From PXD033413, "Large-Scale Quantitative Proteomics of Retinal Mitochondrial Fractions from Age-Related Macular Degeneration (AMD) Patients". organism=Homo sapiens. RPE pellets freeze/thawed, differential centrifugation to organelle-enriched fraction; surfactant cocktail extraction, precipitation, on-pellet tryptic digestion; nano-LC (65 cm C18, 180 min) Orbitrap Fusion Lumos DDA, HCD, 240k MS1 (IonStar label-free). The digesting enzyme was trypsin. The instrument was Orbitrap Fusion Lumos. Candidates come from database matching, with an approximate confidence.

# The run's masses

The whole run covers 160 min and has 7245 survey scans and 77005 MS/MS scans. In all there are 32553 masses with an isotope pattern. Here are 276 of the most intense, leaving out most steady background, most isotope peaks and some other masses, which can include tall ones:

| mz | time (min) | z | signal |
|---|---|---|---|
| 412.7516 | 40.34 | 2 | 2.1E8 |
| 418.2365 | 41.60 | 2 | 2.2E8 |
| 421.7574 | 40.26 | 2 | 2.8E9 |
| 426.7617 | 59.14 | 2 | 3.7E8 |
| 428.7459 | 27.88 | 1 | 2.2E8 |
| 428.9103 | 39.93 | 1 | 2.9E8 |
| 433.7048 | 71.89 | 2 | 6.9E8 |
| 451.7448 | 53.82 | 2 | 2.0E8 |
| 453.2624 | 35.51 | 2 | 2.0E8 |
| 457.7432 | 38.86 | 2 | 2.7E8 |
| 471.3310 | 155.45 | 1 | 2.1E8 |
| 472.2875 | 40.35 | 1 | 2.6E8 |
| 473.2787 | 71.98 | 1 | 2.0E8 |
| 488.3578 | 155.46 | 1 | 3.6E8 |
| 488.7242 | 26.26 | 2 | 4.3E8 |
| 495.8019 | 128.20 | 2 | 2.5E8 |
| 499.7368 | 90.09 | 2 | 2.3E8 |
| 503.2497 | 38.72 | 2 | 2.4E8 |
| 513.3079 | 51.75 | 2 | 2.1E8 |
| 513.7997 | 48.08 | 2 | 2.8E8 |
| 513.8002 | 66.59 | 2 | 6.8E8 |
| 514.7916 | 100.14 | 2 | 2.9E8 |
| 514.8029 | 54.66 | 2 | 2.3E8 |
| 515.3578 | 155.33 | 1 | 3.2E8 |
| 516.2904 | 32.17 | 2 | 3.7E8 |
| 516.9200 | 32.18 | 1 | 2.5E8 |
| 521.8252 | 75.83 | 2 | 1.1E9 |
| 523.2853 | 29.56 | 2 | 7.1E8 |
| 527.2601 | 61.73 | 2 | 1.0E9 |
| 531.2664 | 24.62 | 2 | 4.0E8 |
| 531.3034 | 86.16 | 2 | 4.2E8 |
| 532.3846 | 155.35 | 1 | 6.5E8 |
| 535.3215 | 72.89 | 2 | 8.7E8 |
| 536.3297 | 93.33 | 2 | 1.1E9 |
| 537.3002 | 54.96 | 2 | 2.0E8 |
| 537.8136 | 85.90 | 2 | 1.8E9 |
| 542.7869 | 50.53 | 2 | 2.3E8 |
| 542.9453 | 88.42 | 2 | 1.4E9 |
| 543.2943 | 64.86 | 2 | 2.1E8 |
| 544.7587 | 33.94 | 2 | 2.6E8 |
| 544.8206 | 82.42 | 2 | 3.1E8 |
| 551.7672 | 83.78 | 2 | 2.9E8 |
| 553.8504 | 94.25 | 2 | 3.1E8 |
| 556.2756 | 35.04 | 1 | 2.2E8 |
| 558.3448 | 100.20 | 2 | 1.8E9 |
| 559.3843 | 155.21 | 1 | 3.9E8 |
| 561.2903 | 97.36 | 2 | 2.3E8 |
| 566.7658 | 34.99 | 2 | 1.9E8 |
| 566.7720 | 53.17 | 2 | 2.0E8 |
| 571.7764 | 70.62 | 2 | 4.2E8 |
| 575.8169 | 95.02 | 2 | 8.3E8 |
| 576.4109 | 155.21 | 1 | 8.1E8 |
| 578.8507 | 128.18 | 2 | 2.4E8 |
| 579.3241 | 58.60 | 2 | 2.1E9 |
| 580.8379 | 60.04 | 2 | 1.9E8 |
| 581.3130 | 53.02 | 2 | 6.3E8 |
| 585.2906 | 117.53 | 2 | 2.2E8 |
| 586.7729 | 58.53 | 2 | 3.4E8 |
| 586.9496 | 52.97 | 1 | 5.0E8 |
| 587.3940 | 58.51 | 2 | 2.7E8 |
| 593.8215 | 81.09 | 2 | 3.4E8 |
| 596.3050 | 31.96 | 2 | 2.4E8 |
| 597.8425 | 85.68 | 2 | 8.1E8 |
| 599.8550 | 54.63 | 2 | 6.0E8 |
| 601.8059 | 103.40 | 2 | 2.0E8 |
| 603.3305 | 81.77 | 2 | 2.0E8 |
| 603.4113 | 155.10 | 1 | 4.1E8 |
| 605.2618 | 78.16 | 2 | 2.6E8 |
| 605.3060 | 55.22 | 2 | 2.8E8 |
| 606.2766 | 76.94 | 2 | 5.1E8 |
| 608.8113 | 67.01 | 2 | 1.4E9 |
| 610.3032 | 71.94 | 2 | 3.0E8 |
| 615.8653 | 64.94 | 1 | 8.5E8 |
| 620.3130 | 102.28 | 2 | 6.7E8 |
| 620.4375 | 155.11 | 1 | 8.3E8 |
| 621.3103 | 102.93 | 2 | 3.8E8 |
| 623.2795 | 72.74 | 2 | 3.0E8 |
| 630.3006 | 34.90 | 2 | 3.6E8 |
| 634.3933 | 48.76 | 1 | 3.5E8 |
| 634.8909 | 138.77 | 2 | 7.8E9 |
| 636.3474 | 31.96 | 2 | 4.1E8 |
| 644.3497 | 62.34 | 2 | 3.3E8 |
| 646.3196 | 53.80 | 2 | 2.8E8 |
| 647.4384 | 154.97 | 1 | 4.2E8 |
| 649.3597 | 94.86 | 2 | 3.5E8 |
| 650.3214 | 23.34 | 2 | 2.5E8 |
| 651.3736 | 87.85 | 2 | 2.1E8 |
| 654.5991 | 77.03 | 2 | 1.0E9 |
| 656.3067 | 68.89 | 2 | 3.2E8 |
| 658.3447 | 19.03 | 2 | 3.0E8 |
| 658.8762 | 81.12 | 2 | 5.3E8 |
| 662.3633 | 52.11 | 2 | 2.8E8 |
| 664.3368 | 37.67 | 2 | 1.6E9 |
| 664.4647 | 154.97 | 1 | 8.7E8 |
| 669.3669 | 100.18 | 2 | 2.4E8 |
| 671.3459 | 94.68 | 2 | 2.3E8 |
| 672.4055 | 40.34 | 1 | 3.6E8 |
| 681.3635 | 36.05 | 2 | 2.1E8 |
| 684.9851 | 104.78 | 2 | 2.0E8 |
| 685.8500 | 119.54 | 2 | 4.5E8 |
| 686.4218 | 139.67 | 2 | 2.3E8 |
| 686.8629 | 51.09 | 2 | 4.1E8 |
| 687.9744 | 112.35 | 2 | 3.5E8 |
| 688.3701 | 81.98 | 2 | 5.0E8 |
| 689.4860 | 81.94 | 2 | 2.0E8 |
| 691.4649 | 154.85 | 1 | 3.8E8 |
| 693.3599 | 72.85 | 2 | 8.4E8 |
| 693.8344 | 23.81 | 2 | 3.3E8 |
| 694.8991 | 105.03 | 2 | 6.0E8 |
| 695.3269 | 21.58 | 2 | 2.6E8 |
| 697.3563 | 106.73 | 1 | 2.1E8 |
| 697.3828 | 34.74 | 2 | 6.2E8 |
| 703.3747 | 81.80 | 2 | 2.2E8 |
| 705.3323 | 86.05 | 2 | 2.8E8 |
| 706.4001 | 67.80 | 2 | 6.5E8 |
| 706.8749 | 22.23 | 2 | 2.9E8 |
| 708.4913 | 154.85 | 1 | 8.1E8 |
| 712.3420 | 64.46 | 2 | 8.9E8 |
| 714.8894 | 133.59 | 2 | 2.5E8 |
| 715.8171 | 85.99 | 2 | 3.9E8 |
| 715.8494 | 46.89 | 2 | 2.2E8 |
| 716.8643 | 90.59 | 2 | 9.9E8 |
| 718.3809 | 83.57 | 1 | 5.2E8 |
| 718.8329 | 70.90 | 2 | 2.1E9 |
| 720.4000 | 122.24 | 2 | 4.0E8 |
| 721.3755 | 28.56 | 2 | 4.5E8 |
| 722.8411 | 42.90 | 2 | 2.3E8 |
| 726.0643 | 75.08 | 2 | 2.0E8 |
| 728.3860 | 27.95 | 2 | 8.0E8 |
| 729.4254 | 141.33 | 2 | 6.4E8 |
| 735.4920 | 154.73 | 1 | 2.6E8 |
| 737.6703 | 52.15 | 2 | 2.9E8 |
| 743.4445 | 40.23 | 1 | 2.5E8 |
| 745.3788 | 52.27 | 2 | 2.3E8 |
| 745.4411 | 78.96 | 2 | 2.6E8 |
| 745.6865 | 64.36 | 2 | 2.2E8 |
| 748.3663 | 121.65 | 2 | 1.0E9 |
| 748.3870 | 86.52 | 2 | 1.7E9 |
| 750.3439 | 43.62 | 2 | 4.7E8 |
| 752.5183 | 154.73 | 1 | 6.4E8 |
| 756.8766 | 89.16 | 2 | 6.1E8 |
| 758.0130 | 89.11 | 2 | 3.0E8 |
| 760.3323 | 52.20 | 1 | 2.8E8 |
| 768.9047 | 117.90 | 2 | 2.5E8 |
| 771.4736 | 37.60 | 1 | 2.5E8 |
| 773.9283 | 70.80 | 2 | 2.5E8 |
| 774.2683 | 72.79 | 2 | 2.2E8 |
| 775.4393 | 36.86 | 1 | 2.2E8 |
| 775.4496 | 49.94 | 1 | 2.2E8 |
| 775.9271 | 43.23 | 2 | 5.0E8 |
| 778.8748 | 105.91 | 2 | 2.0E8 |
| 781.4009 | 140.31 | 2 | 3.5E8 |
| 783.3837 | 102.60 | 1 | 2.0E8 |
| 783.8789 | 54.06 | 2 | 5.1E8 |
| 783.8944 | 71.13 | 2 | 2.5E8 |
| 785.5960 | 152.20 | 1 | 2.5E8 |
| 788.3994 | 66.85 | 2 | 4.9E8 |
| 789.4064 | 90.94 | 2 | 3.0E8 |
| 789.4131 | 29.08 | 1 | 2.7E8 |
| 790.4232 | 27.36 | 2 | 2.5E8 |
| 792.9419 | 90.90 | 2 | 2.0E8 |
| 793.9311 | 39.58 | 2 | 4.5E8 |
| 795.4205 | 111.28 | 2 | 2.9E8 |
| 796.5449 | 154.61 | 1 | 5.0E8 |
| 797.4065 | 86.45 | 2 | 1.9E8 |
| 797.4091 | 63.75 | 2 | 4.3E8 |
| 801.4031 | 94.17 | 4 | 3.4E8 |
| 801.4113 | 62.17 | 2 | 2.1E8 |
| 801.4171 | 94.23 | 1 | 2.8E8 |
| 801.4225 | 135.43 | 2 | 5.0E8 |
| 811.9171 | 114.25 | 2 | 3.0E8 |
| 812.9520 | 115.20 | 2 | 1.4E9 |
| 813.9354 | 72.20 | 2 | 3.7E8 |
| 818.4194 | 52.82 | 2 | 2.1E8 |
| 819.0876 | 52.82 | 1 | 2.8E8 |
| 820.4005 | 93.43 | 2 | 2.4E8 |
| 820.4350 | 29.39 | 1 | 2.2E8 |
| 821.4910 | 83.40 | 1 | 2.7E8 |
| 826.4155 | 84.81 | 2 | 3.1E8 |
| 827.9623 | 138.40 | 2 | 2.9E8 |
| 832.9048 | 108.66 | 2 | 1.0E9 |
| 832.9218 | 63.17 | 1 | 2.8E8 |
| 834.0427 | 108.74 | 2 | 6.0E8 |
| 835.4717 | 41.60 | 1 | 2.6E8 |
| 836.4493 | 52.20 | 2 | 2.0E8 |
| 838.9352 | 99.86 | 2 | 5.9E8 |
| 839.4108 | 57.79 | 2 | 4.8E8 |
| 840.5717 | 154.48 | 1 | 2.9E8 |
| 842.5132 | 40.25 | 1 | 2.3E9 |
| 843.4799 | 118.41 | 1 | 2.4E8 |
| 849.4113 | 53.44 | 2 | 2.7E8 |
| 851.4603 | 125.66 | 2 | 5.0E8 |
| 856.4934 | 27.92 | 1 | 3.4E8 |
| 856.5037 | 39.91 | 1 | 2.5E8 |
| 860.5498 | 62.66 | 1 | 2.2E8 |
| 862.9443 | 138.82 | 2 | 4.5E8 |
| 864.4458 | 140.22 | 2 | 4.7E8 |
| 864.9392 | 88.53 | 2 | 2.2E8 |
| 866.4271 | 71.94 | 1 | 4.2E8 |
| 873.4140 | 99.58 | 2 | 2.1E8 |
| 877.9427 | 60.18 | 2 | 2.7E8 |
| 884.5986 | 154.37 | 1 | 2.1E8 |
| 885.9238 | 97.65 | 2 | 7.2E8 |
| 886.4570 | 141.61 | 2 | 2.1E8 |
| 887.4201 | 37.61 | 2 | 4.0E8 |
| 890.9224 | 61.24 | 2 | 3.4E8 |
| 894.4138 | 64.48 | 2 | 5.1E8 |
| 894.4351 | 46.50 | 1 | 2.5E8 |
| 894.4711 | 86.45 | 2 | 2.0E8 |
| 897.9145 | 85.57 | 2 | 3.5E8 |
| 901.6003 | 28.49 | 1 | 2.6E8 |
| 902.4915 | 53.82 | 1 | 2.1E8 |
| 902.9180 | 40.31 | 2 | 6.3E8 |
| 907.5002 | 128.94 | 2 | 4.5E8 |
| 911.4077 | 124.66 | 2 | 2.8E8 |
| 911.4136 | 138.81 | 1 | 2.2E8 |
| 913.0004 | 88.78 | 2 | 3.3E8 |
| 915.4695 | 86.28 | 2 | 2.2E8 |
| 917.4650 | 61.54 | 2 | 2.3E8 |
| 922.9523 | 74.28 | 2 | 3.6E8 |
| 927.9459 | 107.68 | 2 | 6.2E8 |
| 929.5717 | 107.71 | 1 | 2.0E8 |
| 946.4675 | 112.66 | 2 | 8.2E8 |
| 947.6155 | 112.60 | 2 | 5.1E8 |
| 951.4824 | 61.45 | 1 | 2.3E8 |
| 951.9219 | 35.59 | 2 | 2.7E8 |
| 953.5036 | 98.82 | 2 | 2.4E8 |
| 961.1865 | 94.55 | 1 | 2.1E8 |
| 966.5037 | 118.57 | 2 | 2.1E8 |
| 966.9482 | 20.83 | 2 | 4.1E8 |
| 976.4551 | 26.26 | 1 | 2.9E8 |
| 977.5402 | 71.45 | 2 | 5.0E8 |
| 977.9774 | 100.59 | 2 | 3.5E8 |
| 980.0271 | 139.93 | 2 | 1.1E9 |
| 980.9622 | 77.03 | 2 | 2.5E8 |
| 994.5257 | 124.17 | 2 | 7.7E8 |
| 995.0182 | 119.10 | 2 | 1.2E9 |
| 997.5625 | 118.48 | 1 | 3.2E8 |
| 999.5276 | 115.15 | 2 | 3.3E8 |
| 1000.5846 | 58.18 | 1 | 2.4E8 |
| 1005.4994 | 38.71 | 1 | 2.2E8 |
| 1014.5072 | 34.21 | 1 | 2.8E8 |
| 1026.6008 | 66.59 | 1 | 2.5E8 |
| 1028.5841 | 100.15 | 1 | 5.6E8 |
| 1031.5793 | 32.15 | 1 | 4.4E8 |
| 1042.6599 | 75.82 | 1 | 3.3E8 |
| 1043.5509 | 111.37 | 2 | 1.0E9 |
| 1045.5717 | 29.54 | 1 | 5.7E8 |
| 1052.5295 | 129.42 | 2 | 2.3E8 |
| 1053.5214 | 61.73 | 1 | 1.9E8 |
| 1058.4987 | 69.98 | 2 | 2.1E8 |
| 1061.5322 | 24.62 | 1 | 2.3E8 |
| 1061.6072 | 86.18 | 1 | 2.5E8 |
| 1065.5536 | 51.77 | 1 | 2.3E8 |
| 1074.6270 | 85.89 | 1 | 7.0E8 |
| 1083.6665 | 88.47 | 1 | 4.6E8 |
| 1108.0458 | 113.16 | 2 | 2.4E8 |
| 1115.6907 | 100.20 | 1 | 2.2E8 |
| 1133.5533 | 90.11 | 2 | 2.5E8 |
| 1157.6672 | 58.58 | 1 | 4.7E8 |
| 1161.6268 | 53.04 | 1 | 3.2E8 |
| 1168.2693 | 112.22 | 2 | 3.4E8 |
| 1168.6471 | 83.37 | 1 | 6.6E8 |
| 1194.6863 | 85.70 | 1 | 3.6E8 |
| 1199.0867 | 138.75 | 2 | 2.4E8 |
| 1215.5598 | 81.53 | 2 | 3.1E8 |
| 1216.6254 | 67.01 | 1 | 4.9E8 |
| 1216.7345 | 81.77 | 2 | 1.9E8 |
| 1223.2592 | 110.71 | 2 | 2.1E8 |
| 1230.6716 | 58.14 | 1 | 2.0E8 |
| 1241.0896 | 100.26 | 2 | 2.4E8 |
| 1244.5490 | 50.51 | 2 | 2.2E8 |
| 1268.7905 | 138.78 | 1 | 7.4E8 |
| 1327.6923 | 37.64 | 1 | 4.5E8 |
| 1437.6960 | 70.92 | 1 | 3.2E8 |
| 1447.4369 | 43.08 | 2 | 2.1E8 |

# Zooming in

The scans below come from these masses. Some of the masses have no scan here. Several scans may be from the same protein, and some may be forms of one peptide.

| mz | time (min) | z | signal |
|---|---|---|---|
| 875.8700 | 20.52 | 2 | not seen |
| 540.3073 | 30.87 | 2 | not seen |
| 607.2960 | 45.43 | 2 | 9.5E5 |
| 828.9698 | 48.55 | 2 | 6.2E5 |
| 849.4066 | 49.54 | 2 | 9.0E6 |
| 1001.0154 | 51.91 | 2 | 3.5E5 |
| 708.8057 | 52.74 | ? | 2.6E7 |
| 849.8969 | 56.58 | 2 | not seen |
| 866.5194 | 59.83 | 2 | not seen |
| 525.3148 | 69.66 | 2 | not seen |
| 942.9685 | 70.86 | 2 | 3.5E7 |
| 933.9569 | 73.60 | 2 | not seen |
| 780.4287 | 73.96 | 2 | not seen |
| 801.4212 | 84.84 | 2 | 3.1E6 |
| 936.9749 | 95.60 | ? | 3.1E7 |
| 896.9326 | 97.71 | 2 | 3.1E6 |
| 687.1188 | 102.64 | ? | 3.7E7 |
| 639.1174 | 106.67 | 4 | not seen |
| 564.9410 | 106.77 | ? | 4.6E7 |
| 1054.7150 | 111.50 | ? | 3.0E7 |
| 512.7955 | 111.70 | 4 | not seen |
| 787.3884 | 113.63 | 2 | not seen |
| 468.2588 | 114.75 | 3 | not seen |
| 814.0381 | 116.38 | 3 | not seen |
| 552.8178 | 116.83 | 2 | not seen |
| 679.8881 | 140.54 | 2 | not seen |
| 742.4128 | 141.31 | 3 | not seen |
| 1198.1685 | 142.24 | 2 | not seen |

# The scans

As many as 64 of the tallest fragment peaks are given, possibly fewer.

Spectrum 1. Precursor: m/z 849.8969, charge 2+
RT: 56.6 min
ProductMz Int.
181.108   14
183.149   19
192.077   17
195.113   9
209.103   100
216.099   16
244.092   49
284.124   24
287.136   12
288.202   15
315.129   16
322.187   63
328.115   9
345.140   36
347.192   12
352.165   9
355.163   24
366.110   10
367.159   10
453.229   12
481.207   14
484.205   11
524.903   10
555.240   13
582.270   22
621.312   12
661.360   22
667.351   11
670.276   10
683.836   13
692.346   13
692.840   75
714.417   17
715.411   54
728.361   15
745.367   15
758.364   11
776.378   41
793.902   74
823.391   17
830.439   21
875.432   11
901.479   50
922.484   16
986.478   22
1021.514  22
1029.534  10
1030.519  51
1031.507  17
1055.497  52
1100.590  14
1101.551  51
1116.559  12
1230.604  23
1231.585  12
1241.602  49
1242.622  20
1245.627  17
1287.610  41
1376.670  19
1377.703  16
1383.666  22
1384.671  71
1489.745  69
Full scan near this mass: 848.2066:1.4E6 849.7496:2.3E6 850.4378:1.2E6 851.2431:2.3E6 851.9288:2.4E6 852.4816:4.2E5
Top candidate: AGDAPGEAEADGAGLQ[Deamidated]LR (95%)
Protein: Monocarboxylate transporter 3 (SLC16A8, O95907)
Ions assigned:
a(3) 216.099
b(3) 244.092
internal DAP 284.124
a(4) 287.136
y(2) 288.202
b(4) 315.129
internal APGE 355.163
internal PGEAE 484.205
internal PGEAEA 555.240
y(14)-18^2+ 683.836
y(14)^2+ 692.840
y(7) 715.411
y(15)^2+ 728.361
y(8) 830.439
y(9) 901.479
y(10) 1030.519
y(11) 1101.551
y(12) 1230.604
y(13) 1287.610
y(14) 1384.671

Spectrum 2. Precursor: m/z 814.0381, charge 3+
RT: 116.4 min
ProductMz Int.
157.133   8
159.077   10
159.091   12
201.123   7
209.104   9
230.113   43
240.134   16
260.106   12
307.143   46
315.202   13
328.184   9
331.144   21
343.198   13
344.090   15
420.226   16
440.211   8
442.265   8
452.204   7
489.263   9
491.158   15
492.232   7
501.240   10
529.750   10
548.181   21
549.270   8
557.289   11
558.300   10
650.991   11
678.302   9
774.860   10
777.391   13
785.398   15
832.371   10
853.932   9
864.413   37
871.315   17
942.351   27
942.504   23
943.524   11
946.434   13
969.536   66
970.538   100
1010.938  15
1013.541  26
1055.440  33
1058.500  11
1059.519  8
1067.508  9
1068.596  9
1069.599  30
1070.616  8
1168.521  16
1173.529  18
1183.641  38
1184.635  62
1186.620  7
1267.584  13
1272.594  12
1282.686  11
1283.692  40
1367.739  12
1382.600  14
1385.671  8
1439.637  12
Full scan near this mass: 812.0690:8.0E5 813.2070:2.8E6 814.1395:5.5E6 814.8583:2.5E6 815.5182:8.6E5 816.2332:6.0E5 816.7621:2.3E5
Top candidate: C[Pyro-carbamidomethyl]EAFGWHAIIVDGHSVEELC[Carbamidomethyl]K (70%)
Protein: Transketolase (TKT, P29401), if the peptide is right
Ions assigned:
immonium W 159.091
internal HA 209.104
y(2) 307.143
internal IVD 328.184
y(5)-17^2+ 331.144
b(3) 344.090
y(3) 420.226
internal GWHA 452.204
b(4) 491.158
y(8)-18^2+ 492.232
y(8)^2+ 501.240
y(9)^2+ 529.750
b(5) 548.181
y(4) 549.270
y(5) 678.302
y(6) 777.391
y(14)^2+ 785.398
b(15)^2+ 832.371
y(15)^2+ 853.932
y(7) 864.413
b(7) 871.315
b(8) 942.351
b(17)^2+ 946.434
b(18)^2+ 1010.938
b(9) 1055.440
y(9) 1058.500
b(19)^2+ 1067.508
b(10) 1168.521
y(10) 1173.529
b(11) 1267.584
y(11) 1272.594
b(12) 1382.600
y(12) 1385.671
b(13) 1439.637

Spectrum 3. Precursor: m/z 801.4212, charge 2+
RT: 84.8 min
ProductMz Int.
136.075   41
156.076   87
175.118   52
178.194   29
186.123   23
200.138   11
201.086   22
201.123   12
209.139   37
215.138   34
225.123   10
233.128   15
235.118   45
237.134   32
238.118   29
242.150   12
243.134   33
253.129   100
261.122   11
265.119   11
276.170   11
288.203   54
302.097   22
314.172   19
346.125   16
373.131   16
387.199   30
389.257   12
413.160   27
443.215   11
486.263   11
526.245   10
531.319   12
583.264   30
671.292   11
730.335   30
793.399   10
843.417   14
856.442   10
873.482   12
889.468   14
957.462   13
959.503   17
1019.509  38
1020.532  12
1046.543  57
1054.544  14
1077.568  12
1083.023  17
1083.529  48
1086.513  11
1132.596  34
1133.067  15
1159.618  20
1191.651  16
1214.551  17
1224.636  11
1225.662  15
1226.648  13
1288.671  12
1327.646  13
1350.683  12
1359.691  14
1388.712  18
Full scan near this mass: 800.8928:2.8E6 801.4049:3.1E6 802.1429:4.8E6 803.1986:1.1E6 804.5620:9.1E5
Top candidate: ELAELSAELDKDLR (99%)
Protein: Vinexin (SORBS3, O60504)
Ions assigned:
y(1) 175.118
a(2) 215.138
b(2)-18 225.123
b(2) 243.134
y(2) 288.203
b(3) 314.172
b(4) 443.215
y(4) 531.319
b(8) 843.417
y(8) 959.503
y(9) 1046.543
y(10) 1159.618
y(11) 1288.671
y(12) 1359.691

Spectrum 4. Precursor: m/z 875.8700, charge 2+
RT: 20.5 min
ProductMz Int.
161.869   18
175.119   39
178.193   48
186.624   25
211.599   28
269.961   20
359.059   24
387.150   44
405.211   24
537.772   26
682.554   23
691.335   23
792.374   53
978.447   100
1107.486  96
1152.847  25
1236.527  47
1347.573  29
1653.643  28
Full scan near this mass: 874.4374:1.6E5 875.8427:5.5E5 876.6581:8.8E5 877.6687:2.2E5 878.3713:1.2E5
Top candidate: PSSDQEEGETSAQTER (99%)
Protein: E3 ubiquitin-protein ligase AMFR (AMFR, Q9UKV5)
Ions assigned:
y(1) 175.119
b(4) 387.150
y(3) 405.211
y(6) 691.335
y(7) 792.374
y(9) 978.447
y(10) 1107.486
y(11) 1236.527
y(12)-17 1347.573

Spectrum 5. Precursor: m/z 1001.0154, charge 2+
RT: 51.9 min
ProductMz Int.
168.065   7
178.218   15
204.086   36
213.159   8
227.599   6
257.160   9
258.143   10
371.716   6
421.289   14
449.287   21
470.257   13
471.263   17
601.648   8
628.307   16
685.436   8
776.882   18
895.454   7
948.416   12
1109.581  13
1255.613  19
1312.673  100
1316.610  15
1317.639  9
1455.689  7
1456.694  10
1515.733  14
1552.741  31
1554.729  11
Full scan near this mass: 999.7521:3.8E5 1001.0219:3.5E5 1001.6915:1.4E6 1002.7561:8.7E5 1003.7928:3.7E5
Top candidate: VLVHPPQDGEDEPTLVQK (60%)
Protein: ATP-dependent Clp protease proteolytic subunit, mitochondrial (CLPP, Q16740), if the peptide is right
Ions assigned:
b(2) 213.159
y(2)-18 257.160
y(2)-17 258.143
a(4) 421.289
b(4) 449.287
y(6) 685.436
y(14)^2+ 776.882
b(12) 1316.610
y(13) 1455.689
y(13) isotope 1456.694
y(14) 1552.741

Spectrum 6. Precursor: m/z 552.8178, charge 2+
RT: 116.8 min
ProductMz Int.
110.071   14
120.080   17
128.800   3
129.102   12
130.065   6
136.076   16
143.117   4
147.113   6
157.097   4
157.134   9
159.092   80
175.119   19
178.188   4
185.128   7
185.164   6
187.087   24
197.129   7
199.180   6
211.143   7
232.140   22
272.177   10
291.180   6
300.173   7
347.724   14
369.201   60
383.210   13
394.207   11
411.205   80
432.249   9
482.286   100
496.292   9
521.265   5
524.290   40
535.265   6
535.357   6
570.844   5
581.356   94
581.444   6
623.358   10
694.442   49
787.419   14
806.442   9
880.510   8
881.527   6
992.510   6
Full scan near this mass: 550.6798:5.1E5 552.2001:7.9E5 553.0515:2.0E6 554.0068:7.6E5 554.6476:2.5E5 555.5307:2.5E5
Top candidate: [Glu->pyro-Glu]-ELWLVIHGR (75%)
Protein: Cytochrome b5 type B (CYB5B, O43169), if the peptide is right
Ions assigned:
immonium H 110.071
immonium W 159.092
y(1) 175.119
a(2) 197.129
y(2) 232.140
internal LW-28 272.177
y(5)^2+ 291.180
internal LW 300.173
y(6)^2+ 347.724
y(3) 369.201
a(3) 383.210
b(3) 411.205
y(7)-17^2+ 432.249
y(4) 482.286
a(4) 496.292
b(4) 524.290
y(5) 581.356
b(5) 623.358
y(6) 694.442
y(7) 880.510

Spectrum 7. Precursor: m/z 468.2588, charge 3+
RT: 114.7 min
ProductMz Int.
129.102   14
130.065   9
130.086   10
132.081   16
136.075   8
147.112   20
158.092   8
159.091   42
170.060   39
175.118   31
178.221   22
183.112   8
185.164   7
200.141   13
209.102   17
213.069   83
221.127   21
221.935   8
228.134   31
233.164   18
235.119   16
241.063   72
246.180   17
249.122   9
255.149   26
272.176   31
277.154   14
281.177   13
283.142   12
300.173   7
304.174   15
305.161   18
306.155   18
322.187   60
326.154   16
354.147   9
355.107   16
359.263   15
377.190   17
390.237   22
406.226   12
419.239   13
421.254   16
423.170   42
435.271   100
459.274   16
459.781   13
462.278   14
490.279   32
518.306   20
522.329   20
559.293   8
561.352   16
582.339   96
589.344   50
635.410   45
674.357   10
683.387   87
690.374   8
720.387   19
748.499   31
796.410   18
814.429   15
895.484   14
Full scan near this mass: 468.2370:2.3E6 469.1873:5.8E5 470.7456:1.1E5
Top candidate: APHALVMTFLFR (99%)
Protein: Peroxisomal membrane protein 4 (PXMP4, Q9Y6I8)
Ions assigned:
y(1)-17 158.092
y(1) 175.118
y(2)-18 304.174
y(2)-17 305.161
b(3) 306.155
y(2) 322.187
b(4) 377.190
internal PHAL 419.239
internal HALV 421.254
y(3) 435.271
a(5) 462.278
b(5) 490.279
internal PHALV 518.306
a(6) 561.352
y(4) 582.339
b(6) 589.344
y(5) 683.387
b(7) 720.387
y(6)-18 796.410
y(6) 814.429
y(7)-18 895.484
Likely co-fragmented peptide: WLLYLVK/2 at m/z 467.79, with y(1) 147.112, y(2) 246.180, b(2) 300.173, y(3) 359.263, y(4) 522.329, y(5) 635.410, y(6) 748.499

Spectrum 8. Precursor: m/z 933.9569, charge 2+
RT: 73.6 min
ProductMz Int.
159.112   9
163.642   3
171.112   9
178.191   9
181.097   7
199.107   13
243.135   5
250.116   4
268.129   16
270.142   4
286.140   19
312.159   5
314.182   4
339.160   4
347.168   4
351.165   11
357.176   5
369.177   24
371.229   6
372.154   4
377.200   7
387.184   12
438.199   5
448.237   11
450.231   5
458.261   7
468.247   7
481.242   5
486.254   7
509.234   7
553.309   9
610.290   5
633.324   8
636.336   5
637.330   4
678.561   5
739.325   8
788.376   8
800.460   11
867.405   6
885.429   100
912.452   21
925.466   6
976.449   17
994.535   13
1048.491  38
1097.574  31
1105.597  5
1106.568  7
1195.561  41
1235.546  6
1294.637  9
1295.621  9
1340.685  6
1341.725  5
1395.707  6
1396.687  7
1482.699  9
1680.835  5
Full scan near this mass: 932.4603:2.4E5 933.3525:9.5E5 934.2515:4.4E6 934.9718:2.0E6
Top candidate: SVPTSTVFYPSD[Dehydrated]GVATEK (65%); alternatively SVPTSTVFYPS[Dehydrated]DGVATEK (25%)
The site of the modification is ambiguous.
Protein: Transketolase (TKT, P29401)
Ions assigned (top candidate):
a(2) 159.112
internal PTS-18 268.129
internal PTS 286.140
y(3) 377.200
internal PTST 387.184
internal PSD[Dehydrated]GV 438.199
y(4) 448.237
internal PTSTV 486.254
internal PSD[Dehydrated]GVA 509.234
internal PTSTVF 633.324
y(8) 788.376
y(9)-18 867.405
y(9) 885.429
y(10) 1048.491
y(11) 1195.561
y(12) 1294.637
y(13) 1395.707
y(14) 1482.699
y(16) 1680.835

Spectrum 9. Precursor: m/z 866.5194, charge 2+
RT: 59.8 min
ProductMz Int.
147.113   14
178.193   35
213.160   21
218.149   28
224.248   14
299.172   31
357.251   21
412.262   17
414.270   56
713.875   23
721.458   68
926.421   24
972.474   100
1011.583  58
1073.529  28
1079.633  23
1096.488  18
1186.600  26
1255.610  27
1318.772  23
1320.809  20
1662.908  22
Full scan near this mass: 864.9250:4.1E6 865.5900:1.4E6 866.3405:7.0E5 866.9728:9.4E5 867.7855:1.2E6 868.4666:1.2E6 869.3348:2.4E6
Top candidate: IANILKDKDPPIPVAK (90%)
Protein: Protein disulfide-isomerase A4 (PDIA4, P13667)
Ions assigned:
y(1) 147.113
y(2) 218.149
b(3) 299.172
y(4) 414.270
y(7) 721.458
b(9) 1011.583
b(12) 1318.772

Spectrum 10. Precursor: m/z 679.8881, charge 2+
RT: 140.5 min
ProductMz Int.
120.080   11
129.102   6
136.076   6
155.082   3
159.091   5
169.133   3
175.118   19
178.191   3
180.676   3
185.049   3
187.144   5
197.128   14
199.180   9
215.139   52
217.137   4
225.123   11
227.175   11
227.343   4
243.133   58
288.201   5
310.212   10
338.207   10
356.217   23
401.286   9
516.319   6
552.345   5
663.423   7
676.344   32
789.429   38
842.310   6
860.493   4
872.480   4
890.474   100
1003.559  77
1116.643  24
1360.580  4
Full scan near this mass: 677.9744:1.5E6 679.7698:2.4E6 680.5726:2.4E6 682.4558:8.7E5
Top candidate: ELILTLC[Carbamidomethyl]DLIR (99%)
Protein: Enoyl-[acyl-carrier-protein] reductase, mitochondrial (MECR, Q9BV79)
Ions assigned:
y(1) 175.118
internal LI-28 199.180
a(2) 215.139
b(2)-18 225.123
internal LI 227.175
b(2) 243.133
y(2) 288.201
b(3)-18 338.207
b(3) 356.217
y(3) 401.286
y(5) 676.344
y(6) 789.429
y(7) 890.474
y(8) 1003.559
y(9) 1116.643

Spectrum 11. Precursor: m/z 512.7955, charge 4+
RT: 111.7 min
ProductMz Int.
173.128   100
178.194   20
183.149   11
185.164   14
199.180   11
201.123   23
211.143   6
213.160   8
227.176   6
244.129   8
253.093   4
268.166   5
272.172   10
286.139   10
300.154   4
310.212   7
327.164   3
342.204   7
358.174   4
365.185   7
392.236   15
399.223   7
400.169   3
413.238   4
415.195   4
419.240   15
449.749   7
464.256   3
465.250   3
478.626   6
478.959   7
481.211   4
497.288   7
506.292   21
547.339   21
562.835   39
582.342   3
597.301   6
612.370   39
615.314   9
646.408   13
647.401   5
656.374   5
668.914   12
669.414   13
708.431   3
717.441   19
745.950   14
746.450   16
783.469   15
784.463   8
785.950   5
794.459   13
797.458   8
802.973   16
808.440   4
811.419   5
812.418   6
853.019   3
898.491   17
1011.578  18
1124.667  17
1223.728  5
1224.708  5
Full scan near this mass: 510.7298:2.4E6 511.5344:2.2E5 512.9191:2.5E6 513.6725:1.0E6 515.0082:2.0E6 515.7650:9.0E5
Top candidate: TVSGVNGPLVILDHVKFPR (99%)
Protein: V-type proton ATPase subunit B, brain isoform (ATP6V1B2, P21281)
Ions assigned:
a(2) 173.128
internal LV-28 185.164
internal IL-28 199.180
b(2) 201.123
internal LV 213.160
internal IL 227.176
internal VSG 244.129
internal DH 253.093
internal GPL 268.166
y(2) 272.172
internal PLV 310.212
b(4)-18 327.164
internal ILD 342.204
internal SGVN 358.174
y(6)^2+ 392.236
y(3) 419.240
y(7)^2+ 449.749
internal LDHV 465.250
y(12)^3+ 478.626
y(12)^3+ isotope 478.959
y(8)-18^2+ 497.288
y(8)^2+ 506.292
y(4) 547.339
y(9)^2+ 562.835
b(7)-18 597.301
y(10)^2+ 612.370
b(7) 615.314
y(5) 646.408
y(11)^2+ 668.914
y(11)^2+ isotope 669.414
y(12)-18^2+ 708.431
y(12)^2+ 717.441
y(13)^2+ 745.950
y(13)^2+ isotope 746.450
y(6) 783.469
y(14)-17^2+ 794.459
y(14)^2+ 802.973
y(7) 898.491
y(8) 1011.578
y(9) 1124.667
y(10) 1223.728

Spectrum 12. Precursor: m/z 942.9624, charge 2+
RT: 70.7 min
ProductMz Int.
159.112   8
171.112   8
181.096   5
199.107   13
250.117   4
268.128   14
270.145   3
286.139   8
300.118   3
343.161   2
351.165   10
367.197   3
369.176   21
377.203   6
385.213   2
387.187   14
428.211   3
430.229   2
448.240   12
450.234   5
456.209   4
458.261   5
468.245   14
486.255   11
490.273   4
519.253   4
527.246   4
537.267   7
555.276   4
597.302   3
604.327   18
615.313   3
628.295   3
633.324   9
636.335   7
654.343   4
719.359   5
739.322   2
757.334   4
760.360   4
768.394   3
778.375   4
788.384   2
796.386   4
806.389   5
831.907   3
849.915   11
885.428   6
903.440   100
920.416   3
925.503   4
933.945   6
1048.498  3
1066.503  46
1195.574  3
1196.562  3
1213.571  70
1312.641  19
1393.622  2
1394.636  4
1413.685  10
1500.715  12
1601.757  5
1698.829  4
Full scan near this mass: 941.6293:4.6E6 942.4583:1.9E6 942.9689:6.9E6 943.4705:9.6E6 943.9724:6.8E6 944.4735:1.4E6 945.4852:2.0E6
Top candidate: SVPTSTVFYPSDGVATEK (99%)
Protein: Transketolase (TKT, P29401)
Ions assigned:
a(2) 159.112
internal VA 171.112
internal PT-18 181.096
internal PT 199.107
internal PTS-18 268.128
internal PTS 286.139
internal PSD 300.118
internal DGVA 343.161
b(4)-18 367.197
y(3) 377.203
internal PTST 387.187
y(4)-18 430.229
y(4) 448.240
internal PSDGV 456.209
internal PTSTV 486.255
internal PSDGVA 527.246
b(6)-18 555.276
y(6) 604.327
internal PTSTVF 633.324
b(7)-18 654.343
y(7) 719.359
y(8)-18 788.384
y(8) 806.389
y(16)^2+ 849.915
y(9)-18 885.428
y(9) 903.440
y(10)-18 1048.498
y(10) 1066.503
y(11)-18 1195.574
y(11) 1213.571
y(12) 1312.641
y(13) 1413.685
y(14) 1500.715
y(15) 1601.757
y(16) 1698.829

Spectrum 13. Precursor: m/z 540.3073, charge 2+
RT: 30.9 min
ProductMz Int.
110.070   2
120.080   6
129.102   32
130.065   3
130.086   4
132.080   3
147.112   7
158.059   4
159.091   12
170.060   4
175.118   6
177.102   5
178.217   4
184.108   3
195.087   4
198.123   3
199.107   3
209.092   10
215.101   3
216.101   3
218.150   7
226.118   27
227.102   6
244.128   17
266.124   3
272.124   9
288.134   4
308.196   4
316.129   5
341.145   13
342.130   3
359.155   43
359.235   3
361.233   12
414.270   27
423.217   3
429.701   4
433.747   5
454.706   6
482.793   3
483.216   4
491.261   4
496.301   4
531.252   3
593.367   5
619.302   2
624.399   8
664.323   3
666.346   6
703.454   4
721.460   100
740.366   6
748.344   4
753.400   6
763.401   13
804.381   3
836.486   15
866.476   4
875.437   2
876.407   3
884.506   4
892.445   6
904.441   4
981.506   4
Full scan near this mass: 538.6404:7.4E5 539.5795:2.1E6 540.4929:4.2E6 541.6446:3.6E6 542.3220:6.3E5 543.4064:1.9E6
Relative to scan 9, this peptide measures about 652.42 Da lighter. Shared peaks include that scan's y(1), y(2), y(4) and y(7). Shifted by that mass: scan 9's b(9) to 359.155 (b(3) here), b(12) to 666.346 (b(6) here).
Top candidate: DKDPPIPVAK (99%)
Protein: Protein disulfide-isomerase A4 (PDIA4, P13667)
Ions assigned:
y(1)-18 129.102
y(1)-17 130.086
y(1) 147.112
y(2) 218.150
b(2)-18 226.118
b(2)-17 227.102
b(2) 244.128
internal PPI 308.196
b(3)-18 341.145
b(3)-17 342.130
b(3) 359.155
y(7)^2+ 361.233
y(4) 414.270
b(8)-17^2+ 423.217
y(9)^2+ 482.793
y(6) 624.399
b(6) 666.346
y(7) 721.460
b(7) 763.401
y(8) 836.486

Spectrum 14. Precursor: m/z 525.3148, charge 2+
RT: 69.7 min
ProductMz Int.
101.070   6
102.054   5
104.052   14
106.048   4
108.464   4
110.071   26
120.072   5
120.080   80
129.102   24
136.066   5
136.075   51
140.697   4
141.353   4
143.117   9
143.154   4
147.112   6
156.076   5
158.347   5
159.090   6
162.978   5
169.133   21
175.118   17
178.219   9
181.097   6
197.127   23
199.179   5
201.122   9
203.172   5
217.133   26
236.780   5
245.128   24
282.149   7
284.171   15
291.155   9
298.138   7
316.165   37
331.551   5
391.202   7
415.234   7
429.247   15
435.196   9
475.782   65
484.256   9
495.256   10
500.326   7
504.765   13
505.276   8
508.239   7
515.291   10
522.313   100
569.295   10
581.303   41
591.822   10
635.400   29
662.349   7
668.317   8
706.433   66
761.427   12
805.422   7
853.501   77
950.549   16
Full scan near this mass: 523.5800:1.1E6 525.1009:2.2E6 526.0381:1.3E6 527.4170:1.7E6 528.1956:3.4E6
Top candidate: VPFALPLHR (99%)
Protein: ADAMTS-like protein 4 (ADAMTSL4, Q6UY14)
Ions assigned:
immonium H 110.071
immonium F 120.080
a(2) 169.133
y(1) 175.118
b(2) 197.127
internal PF-28 217.133
internal PF 245.128
internal PFA 316.165
b(4) 415.234
internal PFAL 429.247
y(8)^2+ 475.782
y(4) 522.313
y(5) 635.400
y(6) 706.433
y(7) 853.501
y(8) 950.549

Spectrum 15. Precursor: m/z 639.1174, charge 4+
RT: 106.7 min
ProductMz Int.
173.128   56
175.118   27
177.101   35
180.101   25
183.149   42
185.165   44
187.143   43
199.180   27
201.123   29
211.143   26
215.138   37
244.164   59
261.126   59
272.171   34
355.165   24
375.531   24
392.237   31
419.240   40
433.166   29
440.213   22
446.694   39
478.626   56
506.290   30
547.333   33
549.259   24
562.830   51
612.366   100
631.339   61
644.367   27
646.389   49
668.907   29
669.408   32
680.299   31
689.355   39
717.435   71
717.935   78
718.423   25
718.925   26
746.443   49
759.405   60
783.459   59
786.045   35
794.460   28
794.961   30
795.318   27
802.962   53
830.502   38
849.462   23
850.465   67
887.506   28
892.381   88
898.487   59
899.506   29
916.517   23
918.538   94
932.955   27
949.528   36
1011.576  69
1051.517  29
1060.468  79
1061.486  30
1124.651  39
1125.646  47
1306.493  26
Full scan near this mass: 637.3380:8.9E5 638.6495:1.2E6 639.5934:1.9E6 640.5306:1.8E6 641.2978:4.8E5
Compared with scan 11, this peptide measures about 505.29 Da heavier. Shared peaks include that scan's y(8), y(9), y(9)^2+, y(10)^2+, y(11)^2+, y(12)^2+, y(12)^3+ and y(14)^2+.
Top candidate: LTYKTVSGVNGPLVILDHVKFPR (99%)
Protein: V-type proton ATPase subunit B, brain isoform (ATP6V1B2, P21281)
Ions assigned:
y(1) 175.118
a(2) 187.143
b(2) 215.138
y(2) 272.171
y(6)^2+ 392.237
y(3) 419.240
y(12)^3+ 478.626
b(4) 506.290
y(4) 547.333
y(9)^2+ 562.830
y(10)^2+ 612.366
y(11)^2+ 668.907
y(11)^2+ isotope 669.408
y(12)^2+ 717.435
y(12)^2+ isotope 717.935
y(6) 783.459
y(14)-17^2+ 794.460
y(14)-17^2+ isotope 794.961
y(14)^2+ 802.962
b(8) 850.465
y(7) 898.487
b(9) 949.528
y(8) 1011.576
y(9) 1124.651
y(9) isotope 1125.646
Likely co-fragmented peptide: GFIGPGIDVPAPDMSTGER/3 at m/z 639.31, with y(5) 549.259, y(6) 680.299, y(8) 892.381, y(10) 1060.468

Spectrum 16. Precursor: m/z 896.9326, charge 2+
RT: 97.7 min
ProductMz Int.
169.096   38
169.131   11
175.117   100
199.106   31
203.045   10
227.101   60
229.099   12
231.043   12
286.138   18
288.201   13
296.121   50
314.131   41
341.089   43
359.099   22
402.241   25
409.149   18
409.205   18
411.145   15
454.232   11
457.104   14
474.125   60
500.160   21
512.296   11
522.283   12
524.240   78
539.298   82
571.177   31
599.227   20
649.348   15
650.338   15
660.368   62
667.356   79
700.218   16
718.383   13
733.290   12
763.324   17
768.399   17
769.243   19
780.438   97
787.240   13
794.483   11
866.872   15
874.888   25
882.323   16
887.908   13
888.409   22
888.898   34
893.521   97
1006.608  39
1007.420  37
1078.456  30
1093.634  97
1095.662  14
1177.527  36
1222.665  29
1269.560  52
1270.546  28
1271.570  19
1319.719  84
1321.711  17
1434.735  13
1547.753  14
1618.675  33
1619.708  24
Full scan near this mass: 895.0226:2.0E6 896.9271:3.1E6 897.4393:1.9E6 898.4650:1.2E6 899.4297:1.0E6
Top candidate: C[Pyro-carbamidomethyl]SQDPESLLLQHNLR (75%)
Protein: Signal transducer and activator of transcription 2 (STAT2, P52630), if the peptide is right
Ions assigned:
y(1) 175.117
internal PE-28 199.106
a(2) 203.045
internal PE 227.101
b(2) 231.043
y(2) 288.201
internal PES-18 296.121
internal PES 314.131
b(3)-18 341.089
b(3) 359.099
y(3) 402.241
b(4)-17 457.104
b(4) 474.125
y(4) 539.298
b(5) 571.177
y(5)-17 650.338
y(11)^2+ 660.368
y(5) 667.356
b(6) 700.218
b(7)-18 769.243
y(6) 780.438
b(7) 787.240
b(8)-18 882.323
p-17^2+ 888.409
y(7) 893.521
y(8) 1006.608
y(9) 1093.634
y(10) 1222.665
y(11) 1319.719

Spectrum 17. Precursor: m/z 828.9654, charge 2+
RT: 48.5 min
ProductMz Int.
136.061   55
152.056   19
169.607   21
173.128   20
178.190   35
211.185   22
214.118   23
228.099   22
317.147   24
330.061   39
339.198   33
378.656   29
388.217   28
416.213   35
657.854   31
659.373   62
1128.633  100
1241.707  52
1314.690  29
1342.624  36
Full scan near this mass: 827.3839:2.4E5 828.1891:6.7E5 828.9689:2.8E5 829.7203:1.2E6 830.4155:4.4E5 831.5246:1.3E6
Top candidate: TTNVLGAVNKPLSSAGK (90%)
Protein: Sister chromatid cohesion protein PDS5 homolog B (PDS5B, Q9NTI5)
Ions assigned:
b(3) 317.147
a(4) 388.217
b(4) 416.213
y(7) 659.373
y(12) 1128.633
y(13) 1241.707

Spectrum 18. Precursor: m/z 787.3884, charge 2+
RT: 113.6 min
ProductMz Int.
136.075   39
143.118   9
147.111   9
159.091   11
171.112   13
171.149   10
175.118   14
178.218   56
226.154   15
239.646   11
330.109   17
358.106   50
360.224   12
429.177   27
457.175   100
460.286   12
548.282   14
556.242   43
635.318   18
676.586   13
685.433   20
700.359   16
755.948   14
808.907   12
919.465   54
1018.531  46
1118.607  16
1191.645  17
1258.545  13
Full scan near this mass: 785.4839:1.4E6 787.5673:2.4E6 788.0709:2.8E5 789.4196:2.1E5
Top candidate: C[Pyro-carbamidomethyl]DVVVVGGGISGMAAAK (70%)
Protein: Amine oxidase [flavin-containing] B (MAOB, P27338), if the peptide is right
Ions assigned:
internal GI-28 143.118
y(1) 147.111
internal GI 171.112
a(3) 330.109
b(3) 358.106
y(4) 360.224
a(4) 429.177
b(4) 457.175
y(6) 548.282
b(5) 556.242
y(7) 635.318
y(11) 919.465
y(12) 1018.531

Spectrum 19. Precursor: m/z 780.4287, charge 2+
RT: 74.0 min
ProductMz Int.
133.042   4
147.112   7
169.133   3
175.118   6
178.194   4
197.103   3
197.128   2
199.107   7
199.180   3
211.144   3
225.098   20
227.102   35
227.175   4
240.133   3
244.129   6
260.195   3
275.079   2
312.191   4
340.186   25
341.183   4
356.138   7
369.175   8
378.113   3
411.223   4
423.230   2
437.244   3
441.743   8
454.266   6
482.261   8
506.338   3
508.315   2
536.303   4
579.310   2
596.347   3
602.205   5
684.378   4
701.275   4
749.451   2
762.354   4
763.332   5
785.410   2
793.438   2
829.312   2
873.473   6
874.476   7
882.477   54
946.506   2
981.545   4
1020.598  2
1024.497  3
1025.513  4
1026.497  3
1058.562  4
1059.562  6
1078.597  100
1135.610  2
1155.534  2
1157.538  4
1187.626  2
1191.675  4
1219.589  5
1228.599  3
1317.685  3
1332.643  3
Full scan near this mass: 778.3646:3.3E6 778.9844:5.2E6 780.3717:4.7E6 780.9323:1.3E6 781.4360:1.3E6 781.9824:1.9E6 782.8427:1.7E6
Top candidate: AAPELPVPTGGPAVGAR (90%)
Protein: V-type proton ATPase subunit B, brain isoform (ATP6V1B2, P21281)
Ions assigned:
internal PV-28 169.133
y(1) 175.118
internal PV 197.128
internal PT 199.107
internal LP 211.144
internal PE 227.102
b(3) 240.133
internal PEL 340.186
a(4) 341.183
b(4) 369.175
internal APEL 411.223
y(10)^2+ 441.743
a(5) 454.266
b(5) 482.261
internal PELPV 536.303
b(6) 579.310
y(13)^2+ 596.347
y(8) 684.378
y(10) 882.477
y(11) 981.545
y(12) 1078.597
y(13) 1191.675

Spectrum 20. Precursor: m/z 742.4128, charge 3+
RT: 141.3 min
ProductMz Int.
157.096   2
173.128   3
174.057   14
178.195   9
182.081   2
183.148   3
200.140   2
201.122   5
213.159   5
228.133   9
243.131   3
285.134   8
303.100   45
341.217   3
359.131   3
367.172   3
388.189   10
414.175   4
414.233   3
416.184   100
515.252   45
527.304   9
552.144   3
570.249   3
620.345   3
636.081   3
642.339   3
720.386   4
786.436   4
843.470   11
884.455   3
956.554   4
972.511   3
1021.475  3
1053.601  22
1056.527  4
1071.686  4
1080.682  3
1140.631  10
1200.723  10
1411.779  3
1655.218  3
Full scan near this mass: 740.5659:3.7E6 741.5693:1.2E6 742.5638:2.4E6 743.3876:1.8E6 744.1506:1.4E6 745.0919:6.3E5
Top candidate: AAAGSPVFLSALSPLGQQLLER (90%)
Protein: Monocarboxylate transporter 3 (SLC16A8, O95907)
Ions assigned:
y(9)^2+ 527.304
y(6) 786.436
y(7) 843.470
y(8) 956.554
b(11) 972.511
y(9) 1053.601
y(10) 1140.631
y(13) 1411.779

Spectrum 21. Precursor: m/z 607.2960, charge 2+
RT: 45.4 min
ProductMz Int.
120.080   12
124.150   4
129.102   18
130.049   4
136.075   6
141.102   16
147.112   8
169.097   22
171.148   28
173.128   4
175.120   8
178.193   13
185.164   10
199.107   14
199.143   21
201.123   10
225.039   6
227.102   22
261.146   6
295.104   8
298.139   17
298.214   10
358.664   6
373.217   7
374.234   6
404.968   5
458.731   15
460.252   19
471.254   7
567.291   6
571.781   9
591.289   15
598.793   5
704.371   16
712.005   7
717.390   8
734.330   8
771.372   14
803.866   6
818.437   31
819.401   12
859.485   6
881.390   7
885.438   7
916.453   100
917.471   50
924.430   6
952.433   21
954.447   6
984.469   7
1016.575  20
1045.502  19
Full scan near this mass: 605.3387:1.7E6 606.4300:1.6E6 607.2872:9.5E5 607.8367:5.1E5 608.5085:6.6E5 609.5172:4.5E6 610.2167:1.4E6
Top candidate: APEPDLMSPTR (99%)
Protein: Dedicator of cytokinesis protein 5 (DOCK5, Q9H7D0)
Ions assigned:
a(2) 141.102
b(2) 169.097
y(1) 175.120
b(3) 298.139
y(3) 373.217
y(8)^2+ 458.731
y(4) 460.252
y(10)^2+ 571.781
y(5) 591.289
y(6) 704.371
y(7) 819.401
y(8) 916.453
y(9) 1045.502
Likely co-fragmented peptide: VVVVTGANTGIGK/2 at m/z 607.86, with y(1) 147.112, b(2) 199.143, b(3) 298.214, y(8) 717.390, y(9) 818.437, y(11) 1016.575

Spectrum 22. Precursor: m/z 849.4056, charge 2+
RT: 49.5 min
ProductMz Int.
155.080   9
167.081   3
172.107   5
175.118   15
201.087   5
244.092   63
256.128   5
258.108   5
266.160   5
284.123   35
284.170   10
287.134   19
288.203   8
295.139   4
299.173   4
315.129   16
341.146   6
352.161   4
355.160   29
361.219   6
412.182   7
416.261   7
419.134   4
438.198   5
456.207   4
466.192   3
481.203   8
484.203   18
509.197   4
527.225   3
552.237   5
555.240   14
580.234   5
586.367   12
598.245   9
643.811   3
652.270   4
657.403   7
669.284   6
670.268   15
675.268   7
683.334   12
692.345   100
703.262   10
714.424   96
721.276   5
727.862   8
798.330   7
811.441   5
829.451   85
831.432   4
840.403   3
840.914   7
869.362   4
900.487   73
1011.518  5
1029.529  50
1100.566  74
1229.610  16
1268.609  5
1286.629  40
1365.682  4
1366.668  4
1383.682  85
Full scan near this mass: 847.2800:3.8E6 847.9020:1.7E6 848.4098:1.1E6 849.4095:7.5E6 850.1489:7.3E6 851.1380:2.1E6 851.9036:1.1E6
Against scan 1, the neutral mass is about 0.98 Da lighter. Recurring here: that scan's b(3), b(4) and y(2). Shifted by that mass: that scan's y(7) to 714.424, y(8) to 829.451, y(9) to 900.487, y(10) to 1029.529, y(11) to 1100.566.
Top candidate: AGDAPGEAEADGAGLQLR (99%)
Protein: Monocarboxylate transporter 3 (SLC16A8, O95907)
Ions assigned:
internal PG 155.080
y(1) 175.118
internal EA 201.087
b(3) 244.092
internal GEA 258.108
internal DAP 284.123
a(4) 287.134
y(2) 288.203
internal GLQ 299.173
b(4) 315.129
internal GDAP 341.146
internal APGE 355.160
b(5) 412.182
y(3) 416.261
internal PGEAE 484.203
internal PGEAEA 555.240
b(7)-18 580.234
y(5) 586.367
b(7) 598.245
y(6) 657.403
b(8) 669.284
y(14)-18^2+ 683.334
y(14)^2+ 692.345
y(7) 714.424
y(15)^2+ 727.862
b(9) 798.330
y(8)-18 811.441
y(8) 829.451
p-18^2+ 840.403
b(10) 869.362
y(9) 900.487
y(10)-18 1011.518
y(10) 1029.529
y(11) 1100.566
y(12) 1229.610
y(13)-18 1268.609
y(13) 1286.629
y(14)-18 1365.682
y(14)-17 1366.668
y(14) 1383.682

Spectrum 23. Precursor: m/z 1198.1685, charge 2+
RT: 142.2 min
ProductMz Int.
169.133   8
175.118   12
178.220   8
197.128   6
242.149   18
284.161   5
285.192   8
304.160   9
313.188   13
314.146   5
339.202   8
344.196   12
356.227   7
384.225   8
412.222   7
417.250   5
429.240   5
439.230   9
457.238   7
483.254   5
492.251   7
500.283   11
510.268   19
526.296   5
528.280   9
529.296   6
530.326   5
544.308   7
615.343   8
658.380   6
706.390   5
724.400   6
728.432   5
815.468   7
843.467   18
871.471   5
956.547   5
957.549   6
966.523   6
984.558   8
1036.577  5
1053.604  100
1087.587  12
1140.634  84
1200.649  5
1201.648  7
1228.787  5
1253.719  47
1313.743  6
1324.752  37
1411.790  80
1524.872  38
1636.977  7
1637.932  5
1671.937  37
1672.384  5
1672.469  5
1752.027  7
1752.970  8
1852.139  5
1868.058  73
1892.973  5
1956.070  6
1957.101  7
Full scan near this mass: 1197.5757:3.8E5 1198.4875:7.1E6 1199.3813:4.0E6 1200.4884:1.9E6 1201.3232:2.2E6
Compared with scan 20, the neutral mass is about 170.11 Da heavier. Shared peaks include scan 20's y(7), y(8), y(9), y(10) and y(13).
Top candidate: GLAAAGSPVFLSALSPLGQQLLER (99%)
Protein: Monocarboxylate transporter 3 (SLC16A8, O95907)
Ions assigned:
internal PV-28 169.133
y(1) 175.118
internal PV 197.128
b(3) 242.149
internal SPV 284.161
a(4) 285.192
y(2) 304.160
b(4) 313.188
internal GQQ 314.146
internal PVF 344.196
a(5) 356.227
b(5) 384.225
y(3) 417.250
a(7) 500.283
b(7)-18 510.268
b(7) 528.280
y(4) 530.326
internal PVFLS 544.308
y(5) 658.380
y(13)^2+ 706.390
b(9) 724.400
y(7) 843.467
b(10) 871.471
y(8) 956.547
y(8) isotope 957.549
b(11)-18 966.523
b(11) 984.558
y(9)-17 1036.577
y(9) 1053.604
y(10) 1140.634
y(11) 1253.719
y(12) 1324.752
y(13) 1411.790
y(14) 1524.872
y(15) 1671.937
y(16)-18 1752.970
y(17) 1868.058

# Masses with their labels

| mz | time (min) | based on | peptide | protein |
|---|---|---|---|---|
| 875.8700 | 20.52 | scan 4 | PSSDQEEGETSAQTER | AMFR |
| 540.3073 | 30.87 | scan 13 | DKDPPIPVAK | PDIA4 |
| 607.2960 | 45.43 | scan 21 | APEPDLMSPTR | DOCK5 |
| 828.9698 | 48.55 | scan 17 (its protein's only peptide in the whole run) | TTNVLGAVNKPLSSAGK | PDS5B (rests on one peptide) |
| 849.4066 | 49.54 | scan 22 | AGDAPGEAEADGAGLQLR | SLC16A8 |
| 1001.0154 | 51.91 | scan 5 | VLVHPPQDGEDEPTLVQK (uncertain) | CLPP, if the peptide is right |
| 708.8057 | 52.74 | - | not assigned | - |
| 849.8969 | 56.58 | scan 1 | AGDAPGEAEADGAGLQ[Deamidated]LR | SLC16A8 |
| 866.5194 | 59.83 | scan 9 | IANILKDKDPPIPVAK | PDIA4 |
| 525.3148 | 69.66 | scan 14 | VPFALPLHR | ADAMTSL4 |
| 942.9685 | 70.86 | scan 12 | SVPTSTVFYPSDGVATEK | TKT |
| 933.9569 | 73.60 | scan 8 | SVPTSTVFYPSD[Dehydrated]GVATEK (site uncertain) | TKT |
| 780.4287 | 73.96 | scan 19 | AAPELPVPTGGPAVGAR | ATP6V1B2 |
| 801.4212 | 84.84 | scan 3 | ELAELSAELDKDLR | SORBS3 |
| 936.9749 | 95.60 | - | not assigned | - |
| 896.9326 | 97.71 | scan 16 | C[Pyro-carbamidomethyl]SQDPESLLLQHNLR (uncertain) | STAT2, if the peptide is right |
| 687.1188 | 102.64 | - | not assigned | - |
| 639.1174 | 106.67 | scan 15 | LTYKTVSGVNGPLVILDHVKFPR | ATP6V1B2 |
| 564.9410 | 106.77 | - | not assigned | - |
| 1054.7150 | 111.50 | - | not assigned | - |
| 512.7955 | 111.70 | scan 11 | TVSGVNGPLVILDHVKFPR | ATP6V1B2 |
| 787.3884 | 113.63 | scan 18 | C[Pyro-carbamidomethyl]DVVVVGGGISGMAAAK (uncertain) | MAOB, if the peptide is right |
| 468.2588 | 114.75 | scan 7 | APHALVMTFLFR | PXMP4 |
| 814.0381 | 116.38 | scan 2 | C[Pyro-carbamidomethyl]EAFGWHAIIVDGHSVEELC[Carbamidomethyl]K (uncertain) | TKT, if the peptide is right |
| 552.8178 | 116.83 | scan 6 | [Glu->pyro-Glu]-ELWLVIHGR (uncertain) | CYB5B, if the peptide is right |
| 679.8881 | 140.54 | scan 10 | ELILTLC[Carbamidomethyl]DLIR | MECR |
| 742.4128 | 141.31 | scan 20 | AAAGSPVFLSALSPLGQQLLER | SLC16A8 |
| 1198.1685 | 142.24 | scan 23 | GLAAAGSPVFLSALSPLGQQLLER | SLC16A8 |

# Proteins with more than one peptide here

- Scans 1, 20, 22 and 23: 3 peptides of Monocarboxylate transporter 3 (SLC16A8, O95907). These scans cover residues 147-170 and 213-230 of its 504 residues.
- Scans 9 and 13: 2 peptides of Protein disulfide-isomerase A4 (PDIA4, P13667). These scans cover residues 104-119 of its 645 residues.
- Scans 11, 15 and 19: 3 peptides of V-type proton ATPase subunit B, brain isoform (ATP6V1B2, P21281). These scans cover residues 13-29 and 45-67 of its 511 residues.